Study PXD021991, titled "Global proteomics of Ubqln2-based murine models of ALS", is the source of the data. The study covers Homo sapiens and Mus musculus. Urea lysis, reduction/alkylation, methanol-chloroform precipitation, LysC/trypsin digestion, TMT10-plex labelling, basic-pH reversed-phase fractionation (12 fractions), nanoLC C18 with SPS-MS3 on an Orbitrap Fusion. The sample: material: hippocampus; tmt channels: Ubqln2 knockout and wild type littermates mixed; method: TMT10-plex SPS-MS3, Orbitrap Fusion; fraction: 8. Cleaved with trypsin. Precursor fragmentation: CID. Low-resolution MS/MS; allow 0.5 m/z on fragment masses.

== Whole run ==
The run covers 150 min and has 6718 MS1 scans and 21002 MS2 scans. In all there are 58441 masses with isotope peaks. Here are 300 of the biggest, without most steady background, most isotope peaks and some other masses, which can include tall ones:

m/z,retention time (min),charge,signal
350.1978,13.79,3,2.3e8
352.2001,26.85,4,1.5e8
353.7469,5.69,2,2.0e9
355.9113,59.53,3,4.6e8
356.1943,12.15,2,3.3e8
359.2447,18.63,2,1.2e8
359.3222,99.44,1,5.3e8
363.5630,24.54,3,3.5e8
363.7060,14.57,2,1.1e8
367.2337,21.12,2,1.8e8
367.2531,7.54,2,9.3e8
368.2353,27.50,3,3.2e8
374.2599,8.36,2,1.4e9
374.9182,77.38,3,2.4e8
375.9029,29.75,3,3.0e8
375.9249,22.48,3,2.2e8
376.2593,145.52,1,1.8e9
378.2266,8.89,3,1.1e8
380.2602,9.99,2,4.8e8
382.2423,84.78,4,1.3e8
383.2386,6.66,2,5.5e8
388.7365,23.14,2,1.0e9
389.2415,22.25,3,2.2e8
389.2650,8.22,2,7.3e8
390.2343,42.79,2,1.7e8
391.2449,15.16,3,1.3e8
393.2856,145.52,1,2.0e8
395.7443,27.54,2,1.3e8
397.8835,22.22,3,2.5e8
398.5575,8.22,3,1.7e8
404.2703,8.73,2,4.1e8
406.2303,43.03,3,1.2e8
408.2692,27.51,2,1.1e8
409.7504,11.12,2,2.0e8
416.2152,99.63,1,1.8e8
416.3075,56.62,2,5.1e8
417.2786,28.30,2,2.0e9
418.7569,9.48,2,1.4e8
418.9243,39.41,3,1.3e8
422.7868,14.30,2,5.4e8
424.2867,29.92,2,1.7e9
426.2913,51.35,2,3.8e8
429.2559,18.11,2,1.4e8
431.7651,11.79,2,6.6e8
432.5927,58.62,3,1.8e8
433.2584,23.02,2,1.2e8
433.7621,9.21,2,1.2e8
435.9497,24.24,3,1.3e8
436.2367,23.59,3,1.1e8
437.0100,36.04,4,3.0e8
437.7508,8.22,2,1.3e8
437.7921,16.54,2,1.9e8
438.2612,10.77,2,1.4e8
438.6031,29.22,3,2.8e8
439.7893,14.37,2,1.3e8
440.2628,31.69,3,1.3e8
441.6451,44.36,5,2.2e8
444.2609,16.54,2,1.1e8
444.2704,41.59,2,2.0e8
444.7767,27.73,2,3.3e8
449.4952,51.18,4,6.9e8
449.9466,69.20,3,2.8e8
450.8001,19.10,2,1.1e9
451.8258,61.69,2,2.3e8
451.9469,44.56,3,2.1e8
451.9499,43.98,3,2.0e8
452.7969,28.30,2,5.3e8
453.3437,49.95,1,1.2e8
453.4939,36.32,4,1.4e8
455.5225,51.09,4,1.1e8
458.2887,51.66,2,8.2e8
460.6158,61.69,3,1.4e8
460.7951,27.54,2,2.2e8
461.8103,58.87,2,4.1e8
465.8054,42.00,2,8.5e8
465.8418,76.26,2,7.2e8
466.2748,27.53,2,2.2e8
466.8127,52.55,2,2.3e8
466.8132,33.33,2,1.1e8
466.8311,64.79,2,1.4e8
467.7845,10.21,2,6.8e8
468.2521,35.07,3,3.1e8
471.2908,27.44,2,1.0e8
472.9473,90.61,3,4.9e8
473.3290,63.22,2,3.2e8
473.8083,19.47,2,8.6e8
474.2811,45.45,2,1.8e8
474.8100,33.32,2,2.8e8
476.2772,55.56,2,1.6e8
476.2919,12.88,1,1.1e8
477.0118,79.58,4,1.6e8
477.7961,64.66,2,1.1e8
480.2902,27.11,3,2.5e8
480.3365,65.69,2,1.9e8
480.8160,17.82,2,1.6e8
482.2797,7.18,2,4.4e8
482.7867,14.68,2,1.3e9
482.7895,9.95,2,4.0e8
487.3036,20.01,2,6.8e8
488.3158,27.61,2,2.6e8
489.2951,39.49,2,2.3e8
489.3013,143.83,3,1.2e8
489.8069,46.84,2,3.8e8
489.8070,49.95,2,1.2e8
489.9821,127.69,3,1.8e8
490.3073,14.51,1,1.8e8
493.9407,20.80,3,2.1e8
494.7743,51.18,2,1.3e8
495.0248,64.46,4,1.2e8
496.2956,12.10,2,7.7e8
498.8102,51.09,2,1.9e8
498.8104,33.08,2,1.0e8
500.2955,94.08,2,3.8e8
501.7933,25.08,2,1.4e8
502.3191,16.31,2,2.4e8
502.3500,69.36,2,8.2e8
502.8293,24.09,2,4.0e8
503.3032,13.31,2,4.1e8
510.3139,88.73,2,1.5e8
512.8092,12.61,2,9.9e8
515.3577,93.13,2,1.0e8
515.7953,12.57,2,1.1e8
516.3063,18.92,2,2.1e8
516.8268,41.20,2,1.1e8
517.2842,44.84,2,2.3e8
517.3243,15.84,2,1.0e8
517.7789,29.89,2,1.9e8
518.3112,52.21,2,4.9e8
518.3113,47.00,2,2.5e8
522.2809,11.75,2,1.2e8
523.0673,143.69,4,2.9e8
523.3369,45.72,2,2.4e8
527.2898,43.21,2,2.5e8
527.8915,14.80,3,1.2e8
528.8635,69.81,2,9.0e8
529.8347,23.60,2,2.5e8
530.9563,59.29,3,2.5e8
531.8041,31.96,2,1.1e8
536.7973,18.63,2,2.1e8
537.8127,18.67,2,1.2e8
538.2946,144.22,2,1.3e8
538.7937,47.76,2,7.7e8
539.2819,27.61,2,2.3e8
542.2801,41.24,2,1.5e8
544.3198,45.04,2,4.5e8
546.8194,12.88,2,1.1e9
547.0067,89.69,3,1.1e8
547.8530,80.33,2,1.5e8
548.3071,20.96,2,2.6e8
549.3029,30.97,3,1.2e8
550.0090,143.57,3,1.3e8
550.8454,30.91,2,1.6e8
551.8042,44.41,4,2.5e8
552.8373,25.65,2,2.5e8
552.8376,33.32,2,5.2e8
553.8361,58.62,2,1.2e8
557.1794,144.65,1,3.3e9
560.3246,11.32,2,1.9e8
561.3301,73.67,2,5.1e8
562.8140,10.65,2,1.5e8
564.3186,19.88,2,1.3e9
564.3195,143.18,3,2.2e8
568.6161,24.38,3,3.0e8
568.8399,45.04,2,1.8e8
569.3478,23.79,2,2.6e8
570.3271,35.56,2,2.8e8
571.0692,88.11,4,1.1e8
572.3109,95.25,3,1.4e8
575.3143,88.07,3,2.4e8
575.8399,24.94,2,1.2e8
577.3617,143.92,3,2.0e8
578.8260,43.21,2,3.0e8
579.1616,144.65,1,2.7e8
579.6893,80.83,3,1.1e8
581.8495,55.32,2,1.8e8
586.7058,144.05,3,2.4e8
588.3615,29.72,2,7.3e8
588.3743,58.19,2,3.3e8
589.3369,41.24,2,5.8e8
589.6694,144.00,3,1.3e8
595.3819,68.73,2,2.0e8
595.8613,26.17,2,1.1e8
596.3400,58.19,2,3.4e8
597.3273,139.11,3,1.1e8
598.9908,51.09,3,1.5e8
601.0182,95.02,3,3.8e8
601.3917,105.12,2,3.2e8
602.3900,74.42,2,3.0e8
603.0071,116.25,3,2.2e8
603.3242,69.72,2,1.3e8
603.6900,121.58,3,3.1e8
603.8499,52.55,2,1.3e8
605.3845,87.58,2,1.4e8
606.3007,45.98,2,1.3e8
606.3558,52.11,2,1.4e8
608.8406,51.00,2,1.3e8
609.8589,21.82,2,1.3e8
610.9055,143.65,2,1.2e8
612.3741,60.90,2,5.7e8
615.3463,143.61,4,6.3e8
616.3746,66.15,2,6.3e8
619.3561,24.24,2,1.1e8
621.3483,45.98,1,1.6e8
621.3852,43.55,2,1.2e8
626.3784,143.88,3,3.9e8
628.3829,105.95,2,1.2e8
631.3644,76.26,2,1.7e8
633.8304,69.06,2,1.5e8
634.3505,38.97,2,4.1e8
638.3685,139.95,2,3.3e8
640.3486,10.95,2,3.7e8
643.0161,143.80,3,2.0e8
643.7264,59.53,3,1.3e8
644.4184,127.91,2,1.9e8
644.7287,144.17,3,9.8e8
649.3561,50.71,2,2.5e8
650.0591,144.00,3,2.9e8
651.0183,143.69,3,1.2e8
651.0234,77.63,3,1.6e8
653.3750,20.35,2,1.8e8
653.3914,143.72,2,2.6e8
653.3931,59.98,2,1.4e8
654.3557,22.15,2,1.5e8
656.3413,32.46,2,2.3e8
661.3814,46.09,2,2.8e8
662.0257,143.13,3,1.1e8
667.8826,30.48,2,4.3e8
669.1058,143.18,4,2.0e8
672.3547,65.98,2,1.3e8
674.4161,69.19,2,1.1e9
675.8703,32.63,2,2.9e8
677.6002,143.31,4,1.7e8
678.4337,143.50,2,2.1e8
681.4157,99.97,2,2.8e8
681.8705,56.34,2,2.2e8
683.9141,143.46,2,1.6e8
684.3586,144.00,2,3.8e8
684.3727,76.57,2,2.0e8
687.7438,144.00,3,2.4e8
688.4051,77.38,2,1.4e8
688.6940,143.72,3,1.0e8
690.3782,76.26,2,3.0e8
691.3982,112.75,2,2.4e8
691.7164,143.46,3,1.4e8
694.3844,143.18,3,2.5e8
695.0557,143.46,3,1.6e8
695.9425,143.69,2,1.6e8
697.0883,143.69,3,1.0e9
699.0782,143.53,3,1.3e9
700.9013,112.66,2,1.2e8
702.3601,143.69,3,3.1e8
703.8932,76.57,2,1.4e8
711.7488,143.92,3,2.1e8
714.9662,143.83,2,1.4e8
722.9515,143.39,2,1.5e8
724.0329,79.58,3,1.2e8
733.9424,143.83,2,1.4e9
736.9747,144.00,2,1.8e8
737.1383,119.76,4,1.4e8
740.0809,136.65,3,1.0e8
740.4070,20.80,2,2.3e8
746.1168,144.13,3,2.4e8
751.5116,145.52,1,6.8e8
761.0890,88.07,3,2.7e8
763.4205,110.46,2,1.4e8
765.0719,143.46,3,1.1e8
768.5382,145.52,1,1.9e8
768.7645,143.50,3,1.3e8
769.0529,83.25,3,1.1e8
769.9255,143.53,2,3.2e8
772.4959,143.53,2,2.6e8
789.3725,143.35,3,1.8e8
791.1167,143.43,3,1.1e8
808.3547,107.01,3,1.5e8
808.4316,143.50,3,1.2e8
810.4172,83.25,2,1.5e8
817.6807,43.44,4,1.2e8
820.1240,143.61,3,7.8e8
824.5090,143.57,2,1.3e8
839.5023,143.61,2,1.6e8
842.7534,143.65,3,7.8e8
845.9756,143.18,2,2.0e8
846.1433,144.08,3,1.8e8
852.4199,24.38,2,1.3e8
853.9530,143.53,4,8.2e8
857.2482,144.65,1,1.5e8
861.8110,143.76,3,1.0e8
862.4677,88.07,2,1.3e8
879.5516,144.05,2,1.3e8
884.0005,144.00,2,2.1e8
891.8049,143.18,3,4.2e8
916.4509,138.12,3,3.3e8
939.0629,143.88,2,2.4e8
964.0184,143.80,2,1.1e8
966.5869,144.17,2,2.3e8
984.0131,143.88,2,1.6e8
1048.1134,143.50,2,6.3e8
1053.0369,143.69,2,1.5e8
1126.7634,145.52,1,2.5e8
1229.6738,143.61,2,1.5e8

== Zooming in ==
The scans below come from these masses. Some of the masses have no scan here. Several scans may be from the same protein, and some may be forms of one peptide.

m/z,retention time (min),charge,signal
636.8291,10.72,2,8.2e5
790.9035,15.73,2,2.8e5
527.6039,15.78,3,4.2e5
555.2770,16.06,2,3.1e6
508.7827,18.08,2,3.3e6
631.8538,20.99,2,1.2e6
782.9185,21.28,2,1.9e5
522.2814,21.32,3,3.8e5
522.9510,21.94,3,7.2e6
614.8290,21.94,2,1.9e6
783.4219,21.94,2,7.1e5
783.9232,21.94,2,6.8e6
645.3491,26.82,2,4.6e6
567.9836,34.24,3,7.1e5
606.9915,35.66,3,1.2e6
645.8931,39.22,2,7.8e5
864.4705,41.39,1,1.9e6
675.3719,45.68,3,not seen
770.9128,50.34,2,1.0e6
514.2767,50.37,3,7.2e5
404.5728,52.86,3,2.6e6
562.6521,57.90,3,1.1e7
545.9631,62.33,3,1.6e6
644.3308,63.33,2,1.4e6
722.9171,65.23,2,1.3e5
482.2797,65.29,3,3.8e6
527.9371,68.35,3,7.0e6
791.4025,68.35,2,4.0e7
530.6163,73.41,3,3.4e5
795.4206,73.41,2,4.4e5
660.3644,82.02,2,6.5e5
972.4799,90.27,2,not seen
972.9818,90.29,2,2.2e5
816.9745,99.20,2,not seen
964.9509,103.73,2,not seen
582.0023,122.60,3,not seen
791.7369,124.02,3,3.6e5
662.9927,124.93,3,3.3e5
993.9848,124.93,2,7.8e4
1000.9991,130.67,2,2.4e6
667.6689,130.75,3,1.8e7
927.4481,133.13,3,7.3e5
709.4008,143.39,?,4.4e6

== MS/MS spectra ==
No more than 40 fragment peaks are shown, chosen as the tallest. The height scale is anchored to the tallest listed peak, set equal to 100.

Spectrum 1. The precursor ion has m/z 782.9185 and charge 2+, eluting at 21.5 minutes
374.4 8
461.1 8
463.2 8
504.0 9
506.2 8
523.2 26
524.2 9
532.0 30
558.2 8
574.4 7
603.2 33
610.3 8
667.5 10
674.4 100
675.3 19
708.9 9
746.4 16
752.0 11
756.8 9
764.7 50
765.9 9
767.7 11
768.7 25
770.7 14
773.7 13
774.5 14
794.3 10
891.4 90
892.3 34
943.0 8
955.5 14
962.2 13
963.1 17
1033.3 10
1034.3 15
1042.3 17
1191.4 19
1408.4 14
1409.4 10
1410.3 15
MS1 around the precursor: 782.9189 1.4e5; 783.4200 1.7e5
Top candidate: (tmt)-GSSAAAPPSSPPPGR 99%
From: Serine/threonine-protein kinase 32C (Stk32c, Q8QZV4)
Explained peaks: 674.4 b6, 891.4 y9, 892.3 y9 M+1, 603.2 b5, 532.0 b4, 523.2 y5, 675.3 b6 M+1, 1191.4 y13, 1042.3 b10, 955.5 b9, 962.2 y10, 773.7 prec-H2O++, 1033.3 y11, 794.3 y8, 504.0 a4, 524.2 y5 M+1, 506.2 y5-NH3, 610.3 y6, 461.1 b3, 374.4 b2

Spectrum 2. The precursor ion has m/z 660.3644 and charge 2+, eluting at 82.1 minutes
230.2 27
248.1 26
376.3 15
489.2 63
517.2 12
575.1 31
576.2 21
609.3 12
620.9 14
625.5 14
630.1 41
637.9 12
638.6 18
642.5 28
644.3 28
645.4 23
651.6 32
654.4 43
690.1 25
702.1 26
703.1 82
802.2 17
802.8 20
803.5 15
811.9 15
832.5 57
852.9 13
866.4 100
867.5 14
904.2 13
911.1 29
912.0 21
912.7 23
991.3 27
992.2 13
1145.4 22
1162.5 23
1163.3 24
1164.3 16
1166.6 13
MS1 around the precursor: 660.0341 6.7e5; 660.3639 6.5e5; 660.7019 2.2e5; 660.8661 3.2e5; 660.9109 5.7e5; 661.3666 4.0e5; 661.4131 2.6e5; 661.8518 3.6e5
Top candidate: (tmt)-VTSLPAMTDR 90%
From: Mediator of RNA polymerase II transcription subunit 1 (Med1, Q925J9)
Explained peaks: 489.2 a3, 630.1 b4, 651.6 prec-H2O++, 991.3 y9, 690.1 y6, 1145.4 b9, 803.5 y7, 992.2 y9 M+1, 517.2 b3

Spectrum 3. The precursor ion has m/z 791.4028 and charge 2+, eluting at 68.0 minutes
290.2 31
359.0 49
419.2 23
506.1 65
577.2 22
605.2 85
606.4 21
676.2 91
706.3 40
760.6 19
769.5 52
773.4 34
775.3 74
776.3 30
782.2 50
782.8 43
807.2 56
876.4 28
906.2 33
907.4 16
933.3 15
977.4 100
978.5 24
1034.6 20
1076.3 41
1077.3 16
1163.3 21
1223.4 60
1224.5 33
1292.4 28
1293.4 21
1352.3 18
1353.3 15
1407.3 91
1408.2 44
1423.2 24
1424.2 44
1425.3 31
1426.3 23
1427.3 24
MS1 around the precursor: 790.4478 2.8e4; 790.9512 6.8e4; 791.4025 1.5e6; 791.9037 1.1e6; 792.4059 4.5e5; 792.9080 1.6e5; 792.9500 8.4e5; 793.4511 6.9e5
Top candidate: (tmt)-EFVAVTGTEEDR 99%
From: NSFL1 cofactor p47 (Nsfl1c, Q9CZ44)
Explained peaks: 977.4 y9, 676.2 b4, 605.2 b3, 775.3 b5, 506.1 b2, 1223.4 y11, 807.2 y7, 782.2 prec-H2O++, 359.0 b1, 1076.3 y10, 706.3 y6, 1224.5 y11 M+1, 906.2 y8, 290.2 y2, 776.3 b5 M+1, 1292.4 b10, 876.4 b6, 978.5 y9 M+1, 419.2 y3, 577.2 a3, 1163.3 b9, 1293.4 b10 M+1, 1034.6 b8, 1077.3 y10 M+1, 907.4 y8 M+1, 933.3 b7

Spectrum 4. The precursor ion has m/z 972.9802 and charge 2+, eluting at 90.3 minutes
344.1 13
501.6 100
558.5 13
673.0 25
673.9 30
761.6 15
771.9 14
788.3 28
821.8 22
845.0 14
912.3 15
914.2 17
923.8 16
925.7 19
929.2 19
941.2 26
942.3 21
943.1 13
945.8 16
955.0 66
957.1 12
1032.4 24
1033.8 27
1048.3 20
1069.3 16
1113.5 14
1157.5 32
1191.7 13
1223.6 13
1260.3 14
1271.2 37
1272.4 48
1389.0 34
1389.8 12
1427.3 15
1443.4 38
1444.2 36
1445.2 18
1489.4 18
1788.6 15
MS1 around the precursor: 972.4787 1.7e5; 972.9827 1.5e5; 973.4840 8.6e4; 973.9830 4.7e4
Top candidate: (tmt)-NLVGALDEDDGDSPAAR with an M+1 precursor 55%
From: Ankyrin repeat domain-containing protein SOWAHC (Sowahc, Q8C0J6), if the peptide is right
Explained peaks: 501.6 y5, 1443.4 b12, 1444.2 b12 M+1, 788.3 y8, 673.0 y7, 1032.4 y10, 912.3 b7, 1260.3 y12, 344.1 b1

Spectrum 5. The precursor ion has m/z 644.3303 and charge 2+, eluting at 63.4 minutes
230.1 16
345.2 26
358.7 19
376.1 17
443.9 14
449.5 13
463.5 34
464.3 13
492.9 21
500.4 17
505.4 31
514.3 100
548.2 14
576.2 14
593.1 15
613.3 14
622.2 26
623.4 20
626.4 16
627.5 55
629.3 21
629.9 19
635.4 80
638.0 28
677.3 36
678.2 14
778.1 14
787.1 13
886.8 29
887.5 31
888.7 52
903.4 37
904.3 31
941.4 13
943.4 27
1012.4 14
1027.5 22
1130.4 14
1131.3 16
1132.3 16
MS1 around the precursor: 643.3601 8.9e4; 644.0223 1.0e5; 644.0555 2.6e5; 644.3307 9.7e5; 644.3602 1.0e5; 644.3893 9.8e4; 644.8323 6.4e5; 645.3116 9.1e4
Top candidate: (tmt)-DTFFSNATR 98%
From: Anoctamin-3 (Ano3, A2AHL1)
Explained peaks: 635.4 prec-H2O++, 463.5 y8-H2O++, 943.4 y8, 345.2 b1, 593.1 b3, 548.2 y5, 1012.4 b7, 941.4 b6

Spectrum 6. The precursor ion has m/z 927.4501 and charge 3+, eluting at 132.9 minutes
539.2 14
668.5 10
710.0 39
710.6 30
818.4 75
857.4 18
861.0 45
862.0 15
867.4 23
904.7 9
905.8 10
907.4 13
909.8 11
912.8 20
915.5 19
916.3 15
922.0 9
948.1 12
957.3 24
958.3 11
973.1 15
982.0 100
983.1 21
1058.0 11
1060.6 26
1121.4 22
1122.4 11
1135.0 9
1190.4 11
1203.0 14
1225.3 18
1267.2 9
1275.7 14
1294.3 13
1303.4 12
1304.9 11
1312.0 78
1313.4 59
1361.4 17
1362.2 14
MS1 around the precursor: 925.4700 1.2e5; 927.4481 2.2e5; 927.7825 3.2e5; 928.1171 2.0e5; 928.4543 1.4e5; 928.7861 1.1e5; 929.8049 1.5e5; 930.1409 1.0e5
Top candidate: no peptide assigned

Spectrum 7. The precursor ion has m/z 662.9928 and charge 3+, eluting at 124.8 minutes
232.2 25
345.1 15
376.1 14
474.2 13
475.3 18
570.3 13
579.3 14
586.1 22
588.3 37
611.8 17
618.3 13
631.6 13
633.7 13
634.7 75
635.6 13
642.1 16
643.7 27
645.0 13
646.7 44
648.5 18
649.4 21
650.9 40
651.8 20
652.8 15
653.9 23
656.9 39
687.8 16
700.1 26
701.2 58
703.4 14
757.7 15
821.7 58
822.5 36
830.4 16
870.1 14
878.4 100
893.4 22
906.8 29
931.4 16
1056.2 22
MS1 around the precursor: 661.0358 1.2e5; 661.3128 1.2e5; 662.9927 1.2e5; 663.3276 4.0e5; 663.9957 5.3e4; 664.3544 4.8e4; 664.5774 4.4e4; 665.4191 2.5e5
Top candidate: (tmt)-ENFDSAYTELNEIGR 99%
From: Kalirin (Kalrn, A2CG49)
Explained peaks: 878.4 b13++, 634.7 b9-H2O++, 821.7 b12++, 701.2 y6, 656.9 prec-H2O+++, 588.3 y5, 906.8 b14++, 643.7 b9++, 232.2 y2, 893.4 b6, 830.4 y7, 931.4 y8, 345.1 y3, 757.7 b11++ or y13++, 579.3 b8++, 474.2 y4, 570.3 y5-H2O or b8-H2O++

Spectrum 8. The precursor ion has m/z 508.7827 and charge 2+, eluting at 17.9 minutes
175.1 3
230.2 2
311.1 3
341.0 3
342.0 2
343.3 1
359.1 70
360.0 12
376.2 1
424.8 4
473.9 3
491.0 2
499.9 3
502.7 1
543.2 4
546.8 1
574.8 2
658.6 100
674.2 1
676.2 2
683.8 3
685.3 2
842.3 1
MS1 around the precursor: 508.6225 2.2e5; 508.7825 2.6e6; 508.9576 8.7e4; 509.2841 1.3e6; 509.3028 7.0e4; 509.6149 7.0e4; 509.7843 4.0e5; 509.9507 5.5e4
Top candidate: (tmt)-IAEDPSR 90%
From: Ryanodine receptor 2 (Ryr2, E9Q401)
Explained peaks: 658.6 b4, 359.1 y3, 360.0 y3 M+1, 543.2 b3, 499.9 prec-H2O++, 341.0 y3-H2O, 175.1 y1

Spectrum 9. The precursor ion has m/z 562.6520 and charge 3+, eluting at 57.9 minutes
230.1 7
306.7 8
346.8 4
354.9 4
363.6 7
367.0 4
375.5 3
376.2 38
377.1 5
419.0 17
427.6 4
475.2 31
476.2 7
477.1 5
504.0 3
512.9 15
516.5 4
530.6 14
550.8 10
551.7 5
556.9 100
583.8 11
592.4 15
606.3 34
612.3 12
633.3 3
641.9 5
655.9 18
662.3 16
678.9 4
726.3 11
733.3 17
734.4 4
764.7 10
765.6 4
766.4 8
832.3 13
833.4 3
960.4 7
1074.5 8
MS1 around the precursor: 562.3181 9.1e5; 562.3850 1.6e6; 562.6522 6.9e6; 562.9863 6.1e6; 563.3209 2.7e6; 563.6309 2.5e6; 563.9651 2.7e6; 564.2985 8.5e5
Top candidate: (tmt)-TMAEAVQNHVK(tmt) 99%
From: Thioredoxin reductase 2, mitochondrial (Txnrd2, Q9JLT4)
Explained peaks: 556.9 prec-H2O+++, 376.2 y1, 606.3 b9++, 475.2 y2, 655.9 b10++, 733.3 b5, 662.3 b4, 512.9 y7++, 832.3 b6, 612.3 y3, 726.3 y4, 306.7 y3++, 1074.5 b8, 476.2 y2 M+1, 960.4 b7, 363.6 y4++, 377.1 y1 M+1, 734.4 b5 M+1, 427.6 y5++, 367.0 b5++, 833.4 b6 M+1

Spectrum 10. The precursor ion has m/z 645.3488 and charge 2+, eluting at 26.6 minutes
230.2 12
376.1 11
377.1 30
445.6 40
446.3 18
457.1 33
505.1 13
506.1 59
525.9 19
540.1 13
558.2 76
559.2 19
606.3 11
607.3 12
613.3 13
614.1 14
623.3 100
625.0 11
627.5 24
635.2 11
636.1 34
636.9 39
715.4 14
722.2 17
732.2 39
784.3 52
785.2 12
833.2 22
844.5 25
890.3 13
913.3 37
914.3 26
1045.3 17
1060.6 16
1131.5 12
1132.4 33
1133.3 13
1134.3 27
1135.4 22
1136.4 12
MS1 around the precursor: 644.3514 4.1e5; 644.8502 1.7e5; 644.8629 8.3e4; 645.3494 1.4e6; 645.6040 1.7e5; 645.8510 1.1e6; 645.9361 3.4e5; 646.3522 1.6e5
Top candidate: (tmt)-GGLTPEETTR 99%
From: Octanoyl-[acyl-carrier-protein]:protein N-octanoyltransferase LIPT2, mitochondrial (Lipt2, Q9D009)
Explained peaks: 558.2 b4, 506.1 y4, 784.3 b6, 732.2 y6, 913.3 b7, 636.1 prec-H2O++, 457.1 b3, 377.1 y3, 914.3 b7 M+1, 833.2 y7, 559.2 b4 M+1, 785.2 b6 M+1, 635.2 y5

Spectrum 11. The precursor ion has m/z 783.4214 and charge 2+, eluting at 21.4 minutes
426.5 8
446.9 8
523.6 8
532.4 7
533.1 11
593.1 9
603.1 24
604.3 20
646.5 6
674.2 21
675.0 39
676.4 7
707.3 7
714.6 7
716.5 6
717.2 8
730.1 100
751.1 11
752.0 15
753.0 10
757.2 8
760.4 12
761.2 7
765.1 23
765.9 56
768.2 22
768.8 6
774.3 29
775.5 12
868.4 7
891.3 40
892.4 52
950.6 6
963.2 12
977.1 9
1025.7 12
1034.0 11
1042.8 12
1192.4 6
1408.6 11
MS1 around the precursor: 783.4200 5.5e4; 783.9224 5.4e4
Top candidate: (tmt)-GSSAAAPPSSPPPGR with an M+1 precursor 60%
From: Serine/threonine-protein kinase 32C (Stk32c, Q8QZV4), if the peptide is right
Explained peaks: 891.3 y9, 603.1 b5, 674.2 b6, 593.1 y6-NH3, 532.4 b4, 868.4 b8

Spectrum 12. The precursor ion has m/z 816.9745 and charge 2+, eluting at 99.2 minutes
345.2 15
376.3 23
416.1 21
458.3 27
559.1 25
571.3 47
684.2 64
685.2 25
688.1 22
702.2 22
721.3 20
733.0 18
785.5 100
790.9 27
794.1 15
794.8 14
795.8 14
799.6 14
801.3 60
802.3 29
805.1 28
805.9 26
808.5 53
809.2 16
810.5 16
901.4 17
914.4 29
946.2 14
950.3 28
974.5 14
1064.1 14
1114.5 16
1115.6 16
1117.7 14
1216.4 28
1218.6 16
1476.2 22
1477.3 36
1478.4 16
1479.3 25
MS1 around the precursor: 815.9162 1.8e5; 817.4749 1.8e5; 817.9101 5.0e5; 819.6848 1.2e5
Top candidate: (tmt)-GETGPMVAATLK(tmt) 90%
From: Ryanodine receptor 2 (Ryr2, E9Q401)
Explained peaks: 559.1 y9++, 376.3 y1, 416.1 b2, 901.4 b7

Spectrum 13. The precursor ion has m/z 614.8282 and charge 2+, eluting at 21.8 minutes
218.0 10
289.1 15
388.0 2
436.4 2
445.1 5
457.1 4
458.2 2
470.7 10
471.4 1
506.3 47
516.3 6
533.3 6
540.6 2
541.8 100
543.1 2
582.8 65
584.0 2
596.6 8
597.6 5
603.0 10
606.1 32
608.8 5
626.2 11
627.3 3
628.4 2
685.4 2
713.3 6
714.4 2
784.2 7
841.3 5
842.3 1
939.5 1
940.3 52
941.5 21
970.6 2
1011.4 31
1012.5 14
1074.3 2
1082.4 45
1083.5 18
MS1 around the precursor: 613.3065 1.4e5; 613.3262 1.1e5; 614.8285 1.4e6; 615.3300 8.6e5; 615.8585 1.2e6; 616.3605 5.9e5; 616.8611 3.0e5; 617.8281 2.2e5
Top candidate: (tmt)-GPNGASAGVAAQ 99%
From: Pyruvate dehydrogenase E1 component subunit beta, mitochondrial (Pdhb, Q9D051)
Explained peaks: 940.3 b9, 1082.4 b11, 606.1 prec-H2O++, 1011.4 b10, 941.5 b9 M+1, 1083.5 b11 M+1, 289.1 y3, 1012.5 b10 M+1, 626.2 b5, 218.0 y2, 603.0 y7, 784.2 b7, 516.3 y6, 445.1 y5, 841.3 b8, 627.3 b5 M+1, 388.0 y4, 842.3 b8 M+1

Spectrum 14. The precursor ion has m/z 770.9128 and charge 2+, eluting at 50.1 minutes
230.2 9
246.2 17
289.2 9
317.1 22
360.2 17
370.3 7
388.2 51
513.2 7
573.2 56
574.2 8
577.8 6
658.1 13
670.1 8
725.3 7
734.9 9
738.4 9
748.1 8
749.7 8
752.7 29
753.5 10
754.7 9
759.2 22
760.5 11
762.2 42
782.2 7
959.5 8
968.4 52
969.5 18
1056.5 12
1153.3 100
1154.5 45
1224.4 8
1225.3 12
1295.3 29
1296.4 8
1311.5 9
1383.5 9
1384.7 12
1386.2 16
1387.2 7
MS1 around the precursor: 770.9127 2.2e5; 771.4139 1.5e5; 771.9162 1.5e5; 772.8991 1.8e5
Top candidate: (tmt)-SAPPSLGEPTEAR 99%
From: Kalirin (Kalrn, A2CG49)
Explained peaks: 1153.3 y11, 573.2 y5, 968.4 b8, 388.2 b2, 1154.5 y11 M+1, 762.2 prec-H2O++, 317.1 b1, 759.2 y7, 969.5 b8 M+1, 246.2 y2, 360.2 a2, 1056.5 y10, 289.2 a1, 959.5 y9, 574.2 y5 M+1, 370.3 b2-H2O, 782.2 b6, 577.8 y11++

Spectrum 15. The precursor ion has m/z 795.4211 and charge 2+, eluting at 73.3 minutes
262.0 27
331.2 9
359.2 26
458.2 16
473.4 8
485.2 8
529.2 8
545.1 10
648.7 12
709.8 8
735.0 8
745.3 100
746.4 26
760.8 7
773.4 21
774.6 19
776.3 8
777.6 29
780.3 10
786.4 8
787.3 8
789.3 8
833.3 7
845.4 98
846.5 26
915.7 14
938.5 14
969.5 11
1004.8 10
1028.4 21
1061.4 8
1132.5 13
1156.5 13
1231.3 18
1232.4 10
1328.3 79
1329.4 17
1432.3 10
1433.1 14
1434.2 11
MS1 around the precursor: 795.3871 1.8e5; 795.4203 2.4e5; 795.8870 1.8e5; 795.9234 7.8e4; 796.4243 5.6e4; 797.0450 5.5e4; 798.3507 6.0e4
Top candidate: (tmt)-EVATDGLLQGN(deam)SR 99%
From: FK506-binding protein 15 (Fkbp15, Q6P9Q6)
Explained peaks: 745.3 b5, 845.4 y8, 1328.3 b11, 262.0 y2, 746.4 b5 M+1, 846.5 y8 M+1, 359.2 b1, 1028.4 b8, 1329.4 b11 M+1, 458.2 b2, 1132.5 y11, 1156.5 b9, 545.1 y5-NH3, 331.2 a1, 786.4 prec-H2O++, 529.2 b3, 1061.4 y10

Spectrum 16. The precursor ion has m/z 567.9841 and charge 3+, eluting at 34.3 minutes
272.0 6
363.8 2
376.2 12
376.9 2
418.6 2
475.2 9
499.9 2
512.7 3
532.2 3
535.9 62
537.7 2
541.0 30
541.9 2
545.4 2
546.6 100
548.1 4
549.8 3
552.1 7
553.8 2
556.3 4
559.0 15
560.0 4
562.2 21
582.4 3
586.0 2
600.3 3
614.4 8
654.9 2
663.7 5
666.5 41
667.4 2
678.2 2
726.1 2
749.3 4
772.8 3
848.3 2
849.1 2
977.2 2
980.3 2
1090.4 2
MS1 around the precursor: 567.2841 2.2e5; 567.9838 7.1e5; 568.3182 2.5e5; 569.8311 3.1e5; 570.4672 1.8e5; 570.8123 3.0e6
Against scan 9, this peptide measures about 16.00 Da heavier. The peaks in common include scan 9's y1, y2 and y7++. Moved by the same mass, divided by the ion's charge: that scan's b4 to 678.2, b5 to 749.3, b6 to 848.3, b9++ to 614.4, b10++ to 663.7.
Top candidate: (tmt)-TM(ox)AEAVQNHVK(tmt) 90%
From: Thioredoxin reductase 2, mitochondrial (Txnrd2, Q9JLT4)
Explained peaks: 562.2 prec-H2O+++, 376.2 y1, 475.2 y2, 614.4 b9++, 663.7 b10++, 749.3 b5, 512.7 y7++, 848.3 b6, 678.2 b4

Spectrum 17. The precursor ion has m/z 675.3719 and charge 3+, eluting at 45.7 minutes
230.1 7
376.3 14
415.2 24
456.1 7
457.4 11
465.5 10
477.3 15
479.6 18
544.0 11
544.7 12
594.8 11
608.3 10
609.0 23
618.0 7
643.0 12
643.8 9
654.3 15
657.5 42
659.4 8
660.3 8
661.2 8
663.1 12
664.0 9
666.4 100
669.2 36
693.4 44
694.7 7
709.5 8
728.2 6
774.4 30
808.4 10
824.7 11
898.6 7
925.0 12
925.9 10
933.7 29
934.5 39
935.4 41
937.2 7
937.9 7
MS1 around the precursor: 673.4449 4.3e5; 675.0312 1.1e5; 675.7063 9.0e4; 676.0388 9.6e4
Top candidate: (tmt)-K(tmt)LEEEEDSETK(tmt) 99%
From: Vacuolar protein sorting-associated protein 33B (Vps33b, P59016)
Explained peaks: 666.4 b7++, 693.4 y4, 657.5 b7-H2O++, 669.2 prec-H2O+++, 774.4 b9++, 415.2 b3++, 609.0 b6++, 477.3 y2, 376.3 y1, 663.1 y9++, 544.7 b5++, 808.4 y5, 937.2 y6

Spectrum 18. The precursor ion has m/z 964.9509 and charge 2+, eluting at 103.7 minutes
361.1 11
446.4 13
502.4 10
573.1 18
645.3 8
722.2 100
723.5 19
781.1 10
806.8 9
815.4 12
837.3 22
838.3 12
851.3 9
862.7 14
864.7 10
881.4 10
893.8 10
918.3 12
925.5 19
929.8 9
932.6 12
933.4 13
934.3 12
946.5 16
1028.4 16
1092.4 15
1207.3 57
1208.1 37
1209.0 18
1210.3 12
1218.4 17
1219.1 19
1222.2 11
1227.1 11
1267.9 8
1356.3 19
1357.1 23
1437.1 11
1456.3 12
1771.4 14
Top candidate: (tmt)-MIVEC(cam)VMN(deam)NATC(cam)TR 55%
From: Fatty acid-binding protein 5 (Fabp5, Q05816), if the peptide is right
Explained peaks: 722.2 y6, 1207.3 b8, 1208.1 b8 M+1, 837.3 y7, 1356.3 y11, 573.1 b3, 1092.4 b7, 933.4 a6, 838.3 y7 M+1, 1210.3 y10-NH3, 1227.1 y10, 361.1 b1

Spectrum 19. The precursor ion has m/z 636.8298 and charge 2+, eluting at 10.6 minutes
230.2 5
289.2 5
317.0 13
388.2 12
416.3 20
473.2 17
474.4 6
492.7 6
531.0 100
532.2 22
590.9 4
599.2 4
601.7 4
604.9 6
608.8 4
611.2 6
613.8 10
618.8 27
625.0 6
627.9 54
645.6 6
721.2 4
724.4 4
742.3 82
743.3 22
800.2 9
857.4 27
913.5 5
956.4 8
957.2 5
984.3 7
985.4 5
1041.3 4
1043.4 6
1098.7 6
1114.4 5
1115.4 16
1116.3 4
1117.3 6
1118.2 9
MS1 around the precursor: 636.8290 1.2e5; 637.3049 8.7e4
Top candidate: (tmt)-SVGPGDGNAGGR 99%
From: Ankyrin repeat domain-containing protein SOWAHC (Sowahc, Q8C0J6)
Explained peaks: 531.0 y6, 742.3 b6, 627.9 prec-H2O++, 857.4 y10, 532.2 y6 M+1, 743.3 b6 M+1, 416.3 b2, 473.2 b3, 317.0 b1, 388.2 a2, 800.2 y9, 956.4 y11, 984.3 b9, 1098.7 b11, 474.4 b3 M+1, 957.2 y11 M+1, 913.5 b8, 985.4 b9 M+1, 1041.3 b10, 724.4 b6-H2O, 599.2 a5

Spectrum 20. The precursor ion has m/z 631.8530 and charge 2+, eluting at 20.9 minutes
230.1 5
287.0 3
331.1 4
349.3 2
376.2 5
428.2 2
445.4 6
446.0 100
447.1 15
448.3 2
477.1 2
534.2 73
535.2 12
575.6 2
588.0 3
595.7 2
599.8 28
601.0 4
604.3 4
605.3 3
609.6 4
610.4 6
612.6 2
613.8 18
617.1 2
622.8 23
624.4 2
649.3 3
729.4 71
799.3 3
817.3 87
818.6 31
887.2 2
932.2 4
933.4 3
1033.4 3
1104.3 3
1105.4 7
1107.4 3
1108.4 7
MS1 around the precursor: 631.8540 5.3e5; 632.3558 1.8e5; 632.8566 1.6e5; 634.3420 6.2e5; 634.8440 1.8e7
Top candidate: (tmt)-TDPADGTK(tmt) 99%
From: Ankyrin repeat domain-containing protein SOWAHC (Sowahc, Q8C0J6)
Explained peaks: 446.0 b2, 817.3 y6, 534.2 y3, 729.4 b5, 622.8 prec-H2O++, 613.8 b4, 447.1 b2 M+1, 535.2 y3 M+1, 376.2 y1, 331.1 b1, 932.2 y7, 649.3 y4, 933.4 y7 M+1, 799.3 y6-H2O, 428.2 b2-H2O, 887.2 b7, 477.1 y2

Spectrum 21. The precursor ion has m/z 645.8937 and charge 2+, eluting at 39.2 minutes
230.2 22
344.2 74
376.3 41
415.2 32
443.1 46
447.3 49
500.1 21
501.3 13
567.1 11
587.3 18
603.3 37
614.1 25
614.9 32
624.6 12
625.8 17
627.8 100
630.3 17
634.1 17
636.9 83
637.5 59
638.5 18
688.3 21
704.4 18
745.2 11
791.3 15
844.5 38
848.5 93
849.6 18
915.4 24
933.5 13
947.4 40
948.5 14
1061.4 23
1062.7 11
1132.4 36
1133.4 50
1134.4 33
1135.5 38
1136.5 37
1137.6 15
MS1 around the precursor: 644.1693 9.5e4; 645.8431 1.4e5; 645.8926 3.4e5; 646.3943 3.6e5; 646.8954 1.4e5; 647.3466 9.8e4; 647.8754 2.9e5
Top candidate: (tmt)-NVGSTGVAK(tmt) 99%
From: Mediator of RNA polymerase II transcription subunit 1 (Med1, Q925J9)
Explained peaks: 848.5 y7, 636.9 prec-H2O++, 344.2 b1, 447.3 y2, 443.1 b2, 376.3 y1, 947.4 y8, 844.5 b7, 603.3 y4, 415.2 a2, 915.4 b8, 500.1 b3, 688.3 b5, 587.3 b4, 704.4 y5, 849.6 y7 M+1, 791.3 y6, 948.5 y8 M+1

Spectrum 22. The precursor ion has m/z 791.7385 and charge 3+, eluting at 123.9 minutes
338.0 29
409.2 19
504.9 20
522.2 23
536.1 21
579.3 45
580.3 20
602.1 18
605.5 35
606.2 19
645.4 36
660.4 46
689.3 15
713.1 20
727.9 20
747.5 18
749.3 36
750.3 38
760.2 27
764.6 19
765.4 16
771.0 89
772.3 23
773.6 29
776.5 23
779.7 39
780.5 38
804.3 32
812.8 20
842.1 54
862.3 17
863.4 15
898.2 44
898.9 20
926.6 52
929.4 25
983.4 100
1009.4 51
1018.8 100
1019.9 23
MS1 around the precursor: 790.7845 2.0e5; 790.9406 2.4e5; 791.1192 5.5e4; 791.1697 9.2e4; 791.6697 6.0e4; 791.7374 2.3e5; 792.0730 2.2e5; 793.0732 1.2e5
Top candidate: (tmt)-SN(deam)VASTAAC(cam)SSASSLGLGLAYR 85%
From: Alpha-internexin (Ina, P46660)
Explained peaks: 1018.8 b20++, 983.4 b19++, 926.6 b18++, 1009.4 b20-H2O++, 660.4 b12-H2O++, 579.3 y5, 898.2 b17++, 749.3 y7, 338.0 y2, 522.2 y4, 772.3 b6-H2O, 580.3 y5 M+1, 812.8 b15++, 409.2 y3, 602.1 b4, 747.5 b14-H2O++, 862.3 y8, 689.3 b5

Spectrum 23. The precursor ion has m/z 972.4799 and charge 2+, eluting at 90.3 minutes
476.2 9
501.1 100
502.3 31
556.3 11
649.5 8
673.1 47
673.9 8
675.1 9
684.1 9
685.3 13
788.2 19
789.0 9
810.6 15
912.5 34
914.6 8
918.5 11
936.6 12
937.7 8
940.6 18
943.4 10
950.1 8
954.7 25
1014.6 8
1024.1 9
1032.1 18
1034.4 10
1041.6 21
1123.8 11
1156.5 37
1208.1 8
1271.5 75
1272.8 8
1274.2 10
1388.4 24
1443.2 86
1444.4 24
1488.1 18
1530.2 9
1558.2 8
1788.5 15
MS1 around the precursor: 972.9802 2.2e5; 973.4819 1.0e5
Top candidate: (tmt)-NLVGALDEDDGDSPAAR 99%
From: Ankyrin repeat domain-containing protein SOWAHC (Sowahc, Q8C0J6)
Explained peaks: 501.1 y5, 1271.5 b10, 673.1 y7, 1156.5 b9, 912.5 b7, 1388.4 y14, 1041.6 b8, 788.2 y8, 1032.1 y10, 556.3 b3, 684.1 b5

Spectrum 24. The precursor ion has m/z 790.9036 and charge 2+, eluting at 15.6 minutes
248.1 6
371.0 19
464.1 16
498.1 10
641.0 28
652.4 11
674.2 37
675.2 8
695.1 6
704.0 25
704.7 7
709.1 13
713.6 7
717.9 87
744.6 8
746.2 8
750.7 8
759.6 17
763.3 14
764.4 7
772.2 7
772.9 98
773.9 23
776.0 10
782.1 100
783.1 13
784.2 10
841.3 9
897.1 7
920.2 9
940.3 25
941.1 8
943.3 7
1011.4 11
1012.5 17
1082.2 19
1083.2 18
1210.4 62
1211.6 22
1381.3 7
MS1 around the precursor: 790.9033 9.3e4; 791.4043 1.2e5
Against scan 13, the neutral mass is about 352.15 Da heavier. Shared peaks include scan 13's b7, b8, b9 and b10. Moved by the same mass: scan 13's y3 to 641.0 (y6 here).
Top candidate: (tmt)-GPNGASAGVAAQHSQ 98%
From: Pyruvate dehydrogenase E1 component subunit beta, mitochondrial (Pdhb, Q9D051)
Explained peaks: 782.1 prec-H2O++, 717.9 b14++, 1210.4 b12, 674.2 b13++, 641.0 y6, 940.3 b9, 1211.6 b12 M+1, 371.0 y3, 1011.4 b10, 784.2 b7, 498.1 b3, 841.3 b8, 941.1 b9 M+1, 695.1 b6-H2O

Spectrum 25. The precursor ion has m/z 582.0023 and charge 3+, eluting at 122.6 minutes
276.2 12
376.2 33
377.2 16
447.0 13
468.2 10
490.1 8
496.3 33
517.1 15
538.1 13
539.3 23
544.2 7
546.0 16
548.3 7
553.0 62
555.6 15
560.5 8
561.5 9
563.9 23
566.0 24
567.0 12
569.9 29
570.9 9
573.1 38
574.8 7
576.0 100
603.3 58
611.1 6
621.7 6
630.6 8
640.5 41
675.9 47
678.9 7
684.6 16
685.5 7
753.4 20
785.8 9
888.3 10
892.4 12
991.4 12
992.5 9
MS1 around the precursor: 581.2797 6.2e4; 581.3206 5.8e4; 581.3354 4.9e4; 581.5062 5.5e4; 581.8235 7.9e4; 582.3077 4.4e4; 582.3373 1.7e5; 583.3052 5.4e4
Top candidate: (tmt)-AAIEN(deam)YVLTYK(tmt) 90%; or (tmt)-DYELQLITYK(tmt) 5%
More than one peptide fits the precursor and some of the fragments.
From: Tenascin-R (Tnr, Q8BYI9)
Explained peaks (first sequence): 576.0 prec-H2O+++, 553.0 b8++, 603.3 b9++, 675.9 b10-H2O++, 496.3 b7++, 376.2 y1, 566.0 y7++, 539.3 y2, 753.4 y4, 447.0 b6++, 892.4 b6, 991.4 b7, 630.6 y8++

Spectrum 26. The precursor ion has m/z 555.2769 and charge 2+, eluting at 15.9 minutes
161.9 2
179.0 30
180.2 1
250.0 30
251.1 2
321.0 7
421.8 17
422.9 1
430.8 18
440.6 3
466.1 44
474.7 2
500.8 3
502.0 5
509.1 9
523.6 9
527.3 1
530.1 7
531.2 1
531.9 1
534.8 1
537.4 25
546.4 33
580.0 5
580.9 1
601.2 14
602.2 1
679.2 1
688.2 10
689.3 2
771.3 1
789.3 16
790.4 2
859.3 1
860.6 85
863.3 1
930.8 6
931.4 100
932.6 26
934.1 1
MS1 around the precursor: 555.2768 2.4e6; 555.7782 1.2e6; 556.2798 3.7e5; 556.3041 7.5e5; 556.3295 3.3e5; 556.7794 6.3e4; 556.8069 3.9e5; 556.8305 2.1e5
Top candidate: (tmt)-SNVASTAAC(cam) 99%
From: Alpha-internexin (Ina, P46660)
Explained peaks: 931.4 b8, 860.6 b7, 546.4 prec-H2O++, 250.0 y2, 179.0 y1, 932.6 b8 M+1, 430.8 b2, 421.8 y4, 789.3 b6, 601.2 b4, 688.2 b5, 509.1 y5, 530.1 b3, 321.0 y3, 502.0 a3, 580.0 y6, 689.3 b5 M+1, 161.9 y1-NH3, 790.4 b6 M+1, 422.9 y4 M+1, 602.2 b4 M+1, 531.2 b3 M+1, 580.9 y6 M+1

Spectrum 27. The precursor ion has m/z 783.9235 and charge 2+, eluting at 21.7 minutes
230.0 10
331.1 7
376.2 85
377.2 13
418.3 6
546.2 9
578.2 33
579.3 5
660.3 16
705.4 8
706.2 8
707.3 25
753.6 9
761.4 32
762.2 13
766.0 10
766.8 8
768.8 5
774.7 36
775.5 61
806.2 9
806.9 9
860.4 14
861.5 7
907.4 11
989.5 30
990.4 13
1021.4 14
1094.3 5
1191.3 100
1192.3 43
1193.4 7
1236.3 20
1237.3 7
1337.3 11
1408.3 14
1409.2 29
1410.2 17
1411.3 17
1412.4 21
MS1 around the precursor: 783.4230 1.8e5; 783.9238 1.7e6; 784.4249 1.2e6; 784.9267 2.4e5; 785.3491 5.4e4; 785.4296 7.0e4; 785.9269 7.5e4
Top candidate: (tmt)-TSQNTVESDK(tmt) 99%
From: Kalirin (Kalrn, A2CG49)
Explained peaks: 1191.3 b9, 376.2 y1, 1192.3 b9 M+1, 774.7 prec-H2O++, 578.2 y3, 761.4 b5, 989.5 b7, 707.3 y4, 1236.3 y9, 660.3 b4, 1021.4 y7, 860.4 b6, 762.2 b5 M+1, 990.4 b7 M+1, 377.2 y1 M+1, 907.4 y6, 546.2 b3, 806.2 y5, 861.5 b6 M+1, 1237.3 y9 M+1, 331.1 b1, 418.3 b2, 579.3 y3 M+1

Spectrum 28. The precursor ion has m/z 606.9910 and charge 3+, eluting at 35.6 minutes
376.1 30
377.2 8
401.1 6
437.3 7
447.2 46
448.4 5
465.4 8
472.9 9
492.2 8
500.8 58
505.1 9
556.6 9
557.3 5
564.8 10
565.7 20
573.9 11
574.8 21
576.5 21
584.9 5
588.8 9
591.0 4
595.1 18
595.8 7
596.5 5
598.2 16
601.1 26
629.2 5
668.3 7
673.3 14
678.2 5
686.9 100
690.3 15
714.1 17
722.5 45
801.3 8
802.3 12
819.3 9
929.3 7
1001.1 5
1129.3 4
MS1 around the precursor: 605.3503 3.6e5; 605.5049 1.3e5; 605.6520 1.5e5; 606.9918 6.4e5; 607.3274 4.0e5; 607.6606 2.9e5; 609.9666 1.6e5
Top candidate: (tmt)-TSSPAQQAENEAK(tmt) 99%
From: NSFL1 cofactor p47 (Nsfl1c, Q9CZ44)
Explained peaks: 686.9 b11++, 500.8 b8++, 447.2 y2, 722.5 b12++, 376.1 y1, 601.1 prec-H2O+++, 576.5 y3, 565.7 b9++, 690.3 y4, 673.3 b5, 802.3 y5-NH3, 573.9 y8++, 505.1 b3, 819.3 y5, 801.3 b6, 377.2 y1 M+1, 465.4 b7++, 929.3 b7, 448.4 y2 M+1

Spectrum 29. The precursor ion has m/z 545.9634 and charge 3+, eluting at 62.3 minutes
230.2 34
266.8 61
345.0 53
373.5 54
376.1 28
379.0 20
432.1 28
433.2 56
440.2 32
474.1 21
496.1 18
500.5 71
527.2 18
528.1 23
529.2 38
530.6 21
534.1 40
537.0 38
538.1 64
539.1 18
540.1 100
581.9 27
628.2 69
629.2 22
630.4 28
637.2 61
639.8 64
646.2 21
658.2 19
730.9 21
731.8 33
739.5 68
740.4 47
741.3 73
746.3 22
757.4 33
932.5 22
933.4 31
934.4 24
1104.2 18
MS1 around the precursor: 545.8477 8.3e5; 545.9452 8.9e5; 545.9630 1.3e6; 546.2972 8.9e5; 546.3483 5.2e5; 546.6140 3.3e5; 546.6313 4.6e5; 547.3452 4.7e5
Top candidate: (tmt)-DEWTEVDRK(tmt) 95%
From: Organic solute carrier partner 1 (Oscp1, A0ZV96)
Explained peaks: 540.1 prec-H2O+++, 266.8 y2++, 345.0 b1, 630.4 y3-NH3, 376.1 y1, 581.9 y7++, 746.3 y4, 474.1 b2, 646.2 y8++

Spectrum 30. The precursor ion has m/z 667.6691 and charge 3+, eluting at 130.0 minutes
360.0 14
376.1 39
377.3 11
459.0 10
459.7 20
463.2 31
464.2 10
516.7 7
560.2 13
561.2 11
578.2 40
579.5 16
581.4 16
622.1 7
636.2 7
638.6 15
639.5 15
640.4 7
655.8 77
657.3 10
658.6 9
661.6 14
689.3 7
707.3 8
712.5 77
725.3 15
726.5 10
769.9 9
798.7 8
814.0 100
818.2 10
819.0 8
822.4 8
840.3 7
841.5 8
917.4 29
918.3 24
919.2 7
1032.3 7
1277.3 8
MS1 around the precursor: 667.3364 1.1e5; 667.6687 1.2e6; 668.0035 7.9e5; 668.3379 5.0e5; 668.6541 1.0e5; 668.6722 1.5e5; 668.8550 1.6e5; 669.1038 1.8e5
Top candidate: (tmt)-SMIQEVDEDFDSK(tmt) 99%
From: EF hand domain containing 2 (Efhd2, Q8C845)
Explained peaks: 712.5 b10++, 578.2 y3, 376.1 y1, 463.2 y2, 917.4 b6, 459.7 b6++, 581.4 b8++, 638.6 b9++, 725.3 y4, 661.6 prec-H2O+++, 560.2 y3-H2O, 377.3 y1 M+1, 464.2 y2 M+1, 657.3 y9++, 818.2 b5, 769.9 b11++, 822.4 y5-H2O, 707.3 y4-H2O, 516.7 b7++, 1032.3 b7, 840.3 y5, 689.3 b4

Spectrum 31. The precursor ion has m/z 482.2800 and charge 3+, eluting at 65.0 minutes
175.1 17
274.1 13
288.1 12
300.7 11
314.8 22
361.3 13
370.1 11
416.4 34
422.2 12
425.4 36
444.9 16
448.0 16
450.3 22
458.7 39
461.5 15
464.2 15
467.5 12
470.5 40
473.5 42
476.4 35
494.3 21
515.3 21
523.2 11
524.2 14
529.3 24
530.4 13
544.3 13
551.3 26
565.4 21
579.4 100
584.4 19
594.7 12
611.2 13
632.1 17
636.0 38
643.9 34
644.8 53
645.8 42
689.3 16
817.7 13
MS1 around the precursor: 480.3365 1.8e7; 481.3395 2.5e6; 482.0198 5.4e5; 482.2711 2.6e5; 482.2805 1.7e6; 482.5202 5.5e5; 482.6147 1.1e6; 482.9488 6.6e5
Top candidate: (tmt)-RLEQC(cam)LQLR 99%
From: Kalirin (Kalrn, A2CG49)
Explained peaks: 579.4 b7++, 473.5 y7++, 458.7 b5++, 636.0 b8++, 476.4 prec-H2O+++, 416.4 y3, 529.3 y4, 314.8 b3++, 515.3 b6++, 175.1 y1, 689.3 y5, 288.1 y2

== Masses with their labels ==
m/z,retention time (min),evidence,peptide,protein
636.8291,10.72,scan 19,(tmt)-SVGPGDGNAGGR,Sowahc
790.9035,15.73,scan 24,(tmt)-GPNGASAGVAAQHSQ,Pdhb
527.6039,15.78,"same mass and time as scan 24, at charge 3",(tmt)-GPNGASAGVAAQHSQ,Pdhb
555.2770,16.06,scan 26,(tmt)-SNVASTAAC(cam),Ina
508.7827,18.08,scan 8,(tmt)-IAEDPSR,Ryr2
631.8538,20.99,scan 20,(tmt)-TDPADGTK(tmt),Sowahc
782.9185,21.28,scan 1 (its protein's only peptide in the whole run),(tmt)-GSSAAAPPSSPPPGR,Stk32c (rests on one peptide)
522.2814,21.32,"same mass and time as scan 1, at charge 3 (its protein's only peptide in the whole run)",(tmt)-GSSAAAPPSSPPPGR,Stk32c (rests on one peptide)
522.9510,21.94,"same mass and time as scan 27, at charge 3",(tmt)-TSQNTVESDK(tmt),Kalrn
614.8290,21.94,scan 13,(tmt)-GPNGASAGVAAQ,Pdhb
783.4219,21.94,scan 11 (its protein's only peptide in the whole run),(tmt)-GSSAAAPPSSPPPGR with an M+1 precursor (uncertain),"Stk32c, if the peptide is right (rests on one peptide)"
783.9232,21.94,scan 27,(tmt)-TSQNTVESDK(tmt),Kalrn
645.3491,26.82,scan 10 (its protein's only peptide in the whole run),(tmt)-GGLTPEETTR,Lipt2 (rests on one peptide)
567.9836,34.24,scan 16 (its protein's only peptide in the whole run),(tmt)-TM(ox)AEAVQNHVK(tmt),Txnrd2 (rests on one peptide)
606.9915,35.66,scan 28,(tmt)-TSSPAQQAENEAK(tmt),Nsfl1c
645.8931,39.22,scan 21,(tmt)-NVGSTGVAK(tmt),Med1
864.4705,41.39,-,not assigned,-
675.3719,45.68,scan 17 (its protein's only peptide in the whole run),(tmt)-K(tmt)LEEEEDSETK(tmt),Vps33b (rests on one peptide)
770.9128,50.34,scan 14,(tmt)-SAPPSLGEPTEAR,Kalrn
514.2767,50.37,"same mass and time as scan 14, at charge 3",(tmt)-SAPPSLGEPTEAR,Kalrn
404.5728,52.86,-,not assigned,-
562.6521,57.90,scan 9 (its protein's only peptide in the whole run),(tmt)-TMAEAVQNHVK(tmt),Txnrd2 (rests on one peptide)
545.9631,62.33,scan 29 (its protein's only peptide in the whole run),(tmt)-DEWTEVDRK(tmt),Oscp1 (rests on one peptide)
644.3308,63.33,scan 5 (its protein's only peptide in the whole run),(tmt)-DTFFSNATR,Ano3 (rests on one peptide)
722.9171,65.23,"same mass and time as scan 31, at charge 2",(tmt)-RLEQC(cam)LQLR,Kalrn
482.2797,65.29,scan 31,(tmt)-RLEQC(cam)LQLR,Kalrn
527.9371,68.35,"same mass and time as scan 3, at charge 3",(tmt)-EFVAVTGTEEDR,Nsfl1c
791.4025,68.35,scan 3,(tmt)-EFVAVTGTEEDR,Nsfl1c
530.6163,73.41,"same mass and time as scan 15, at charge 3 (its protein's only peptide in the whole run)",(tmt)-EVATDGLLQGN(deam)SR,Fkbp15 (rests on one peptide)
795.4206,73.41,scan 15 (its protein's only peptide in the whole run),(tmt)-EVATDGLLQGN(deam)SR,Fkbp15 (rests on one peptide)
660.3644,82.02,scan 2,(tmt)-VTSLPAMTDR,Med1
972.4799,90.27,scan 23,(tmt)-NLVGALDEDDGDSPAAR,Sowahc
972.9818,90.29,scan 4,(tmt)-NLVGALDEDDGDSPAAR with an M+1 precursor (uncertain),"Sowahc, if the peptide is right"
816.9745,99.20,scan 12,(tmt)-GETGPMVAATLK(tmt),Ryr2
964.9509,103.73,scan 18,(tmt)-MIVEC(cam)VMN(deam)NATC(cam)TR (uncertain),"Fabp5, if the peptide is right"
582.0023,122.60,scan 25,(tmt)-AAIEN(deam)YVLTYK(tmt),Tnr
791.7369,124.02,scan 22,(tmt)-SN(deam)VASTAAC(cam)SSASSLGLGLAYR,Ina
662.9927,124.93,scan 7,(tmt)-ENFDSAYTELNEIGR,Kalrn
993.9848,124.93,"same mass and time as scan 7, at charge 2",(tmt)-ENFDSAYTELNEIGR,Kalrn
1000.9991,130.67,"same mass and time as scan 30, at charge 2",(tmt)-SMIQEVDEDFDSK(tmt),Efhd2
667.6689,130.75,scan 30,(tmt)-SMIQEVDEDFDSK(tmt),Efhd2
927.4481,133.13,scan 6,not assigned,-
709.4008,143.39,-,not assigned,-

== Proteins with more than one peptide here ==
- Scans 2 and 21: 2 peptides of Mediator of RNA polymerase II transcription subunit 1 (Med1, Q925J9). These scans cover residues 71-80 and 1385-1393 of its 1575 residues.
- Scans 3 and 28: 2 peptides of NSFL1 cofactor p47 (Nsfl1c, Q9CZ44). These scans cover residues 11-22 and 270-282 of its 370 residues.
- Scans 7, 14, 27 and 31: 4 peptides of Kalirin (Kalrn, A2CG49). These scans cover residues 692-704, 867-875, 1607-1616 and 2650-2664 of its 2964 residues.
- Scans 8 and 12: 2 peptides of Ryanodine receptor 2 (Ryr2, E9Q401). These scans cover residues 2352-2358 and 3748-3759 of its 4966 residues.
- Scans 13 and 24: 2 peptides of Pyruvate dehydrogenase E1 component subunit beta, mitochondrial (Pdhb, Q9D051). These scans cover residues 146-160 of its 359 residues.
- Scans 19, 20 and 23: 3 peptides of Ankyrin repeat domain-containing protein SOWAHC (Sowahc, Q8C0J6). These scans cover residues 62-69, 211-222 and 379-395 of its 512 residues. Scan 4 may belong here too.
- Scans 22 and 26: 2 peptides of Alpha-internexin (Ina, P46660). These scans cover residues 46-67 of its 501 residues.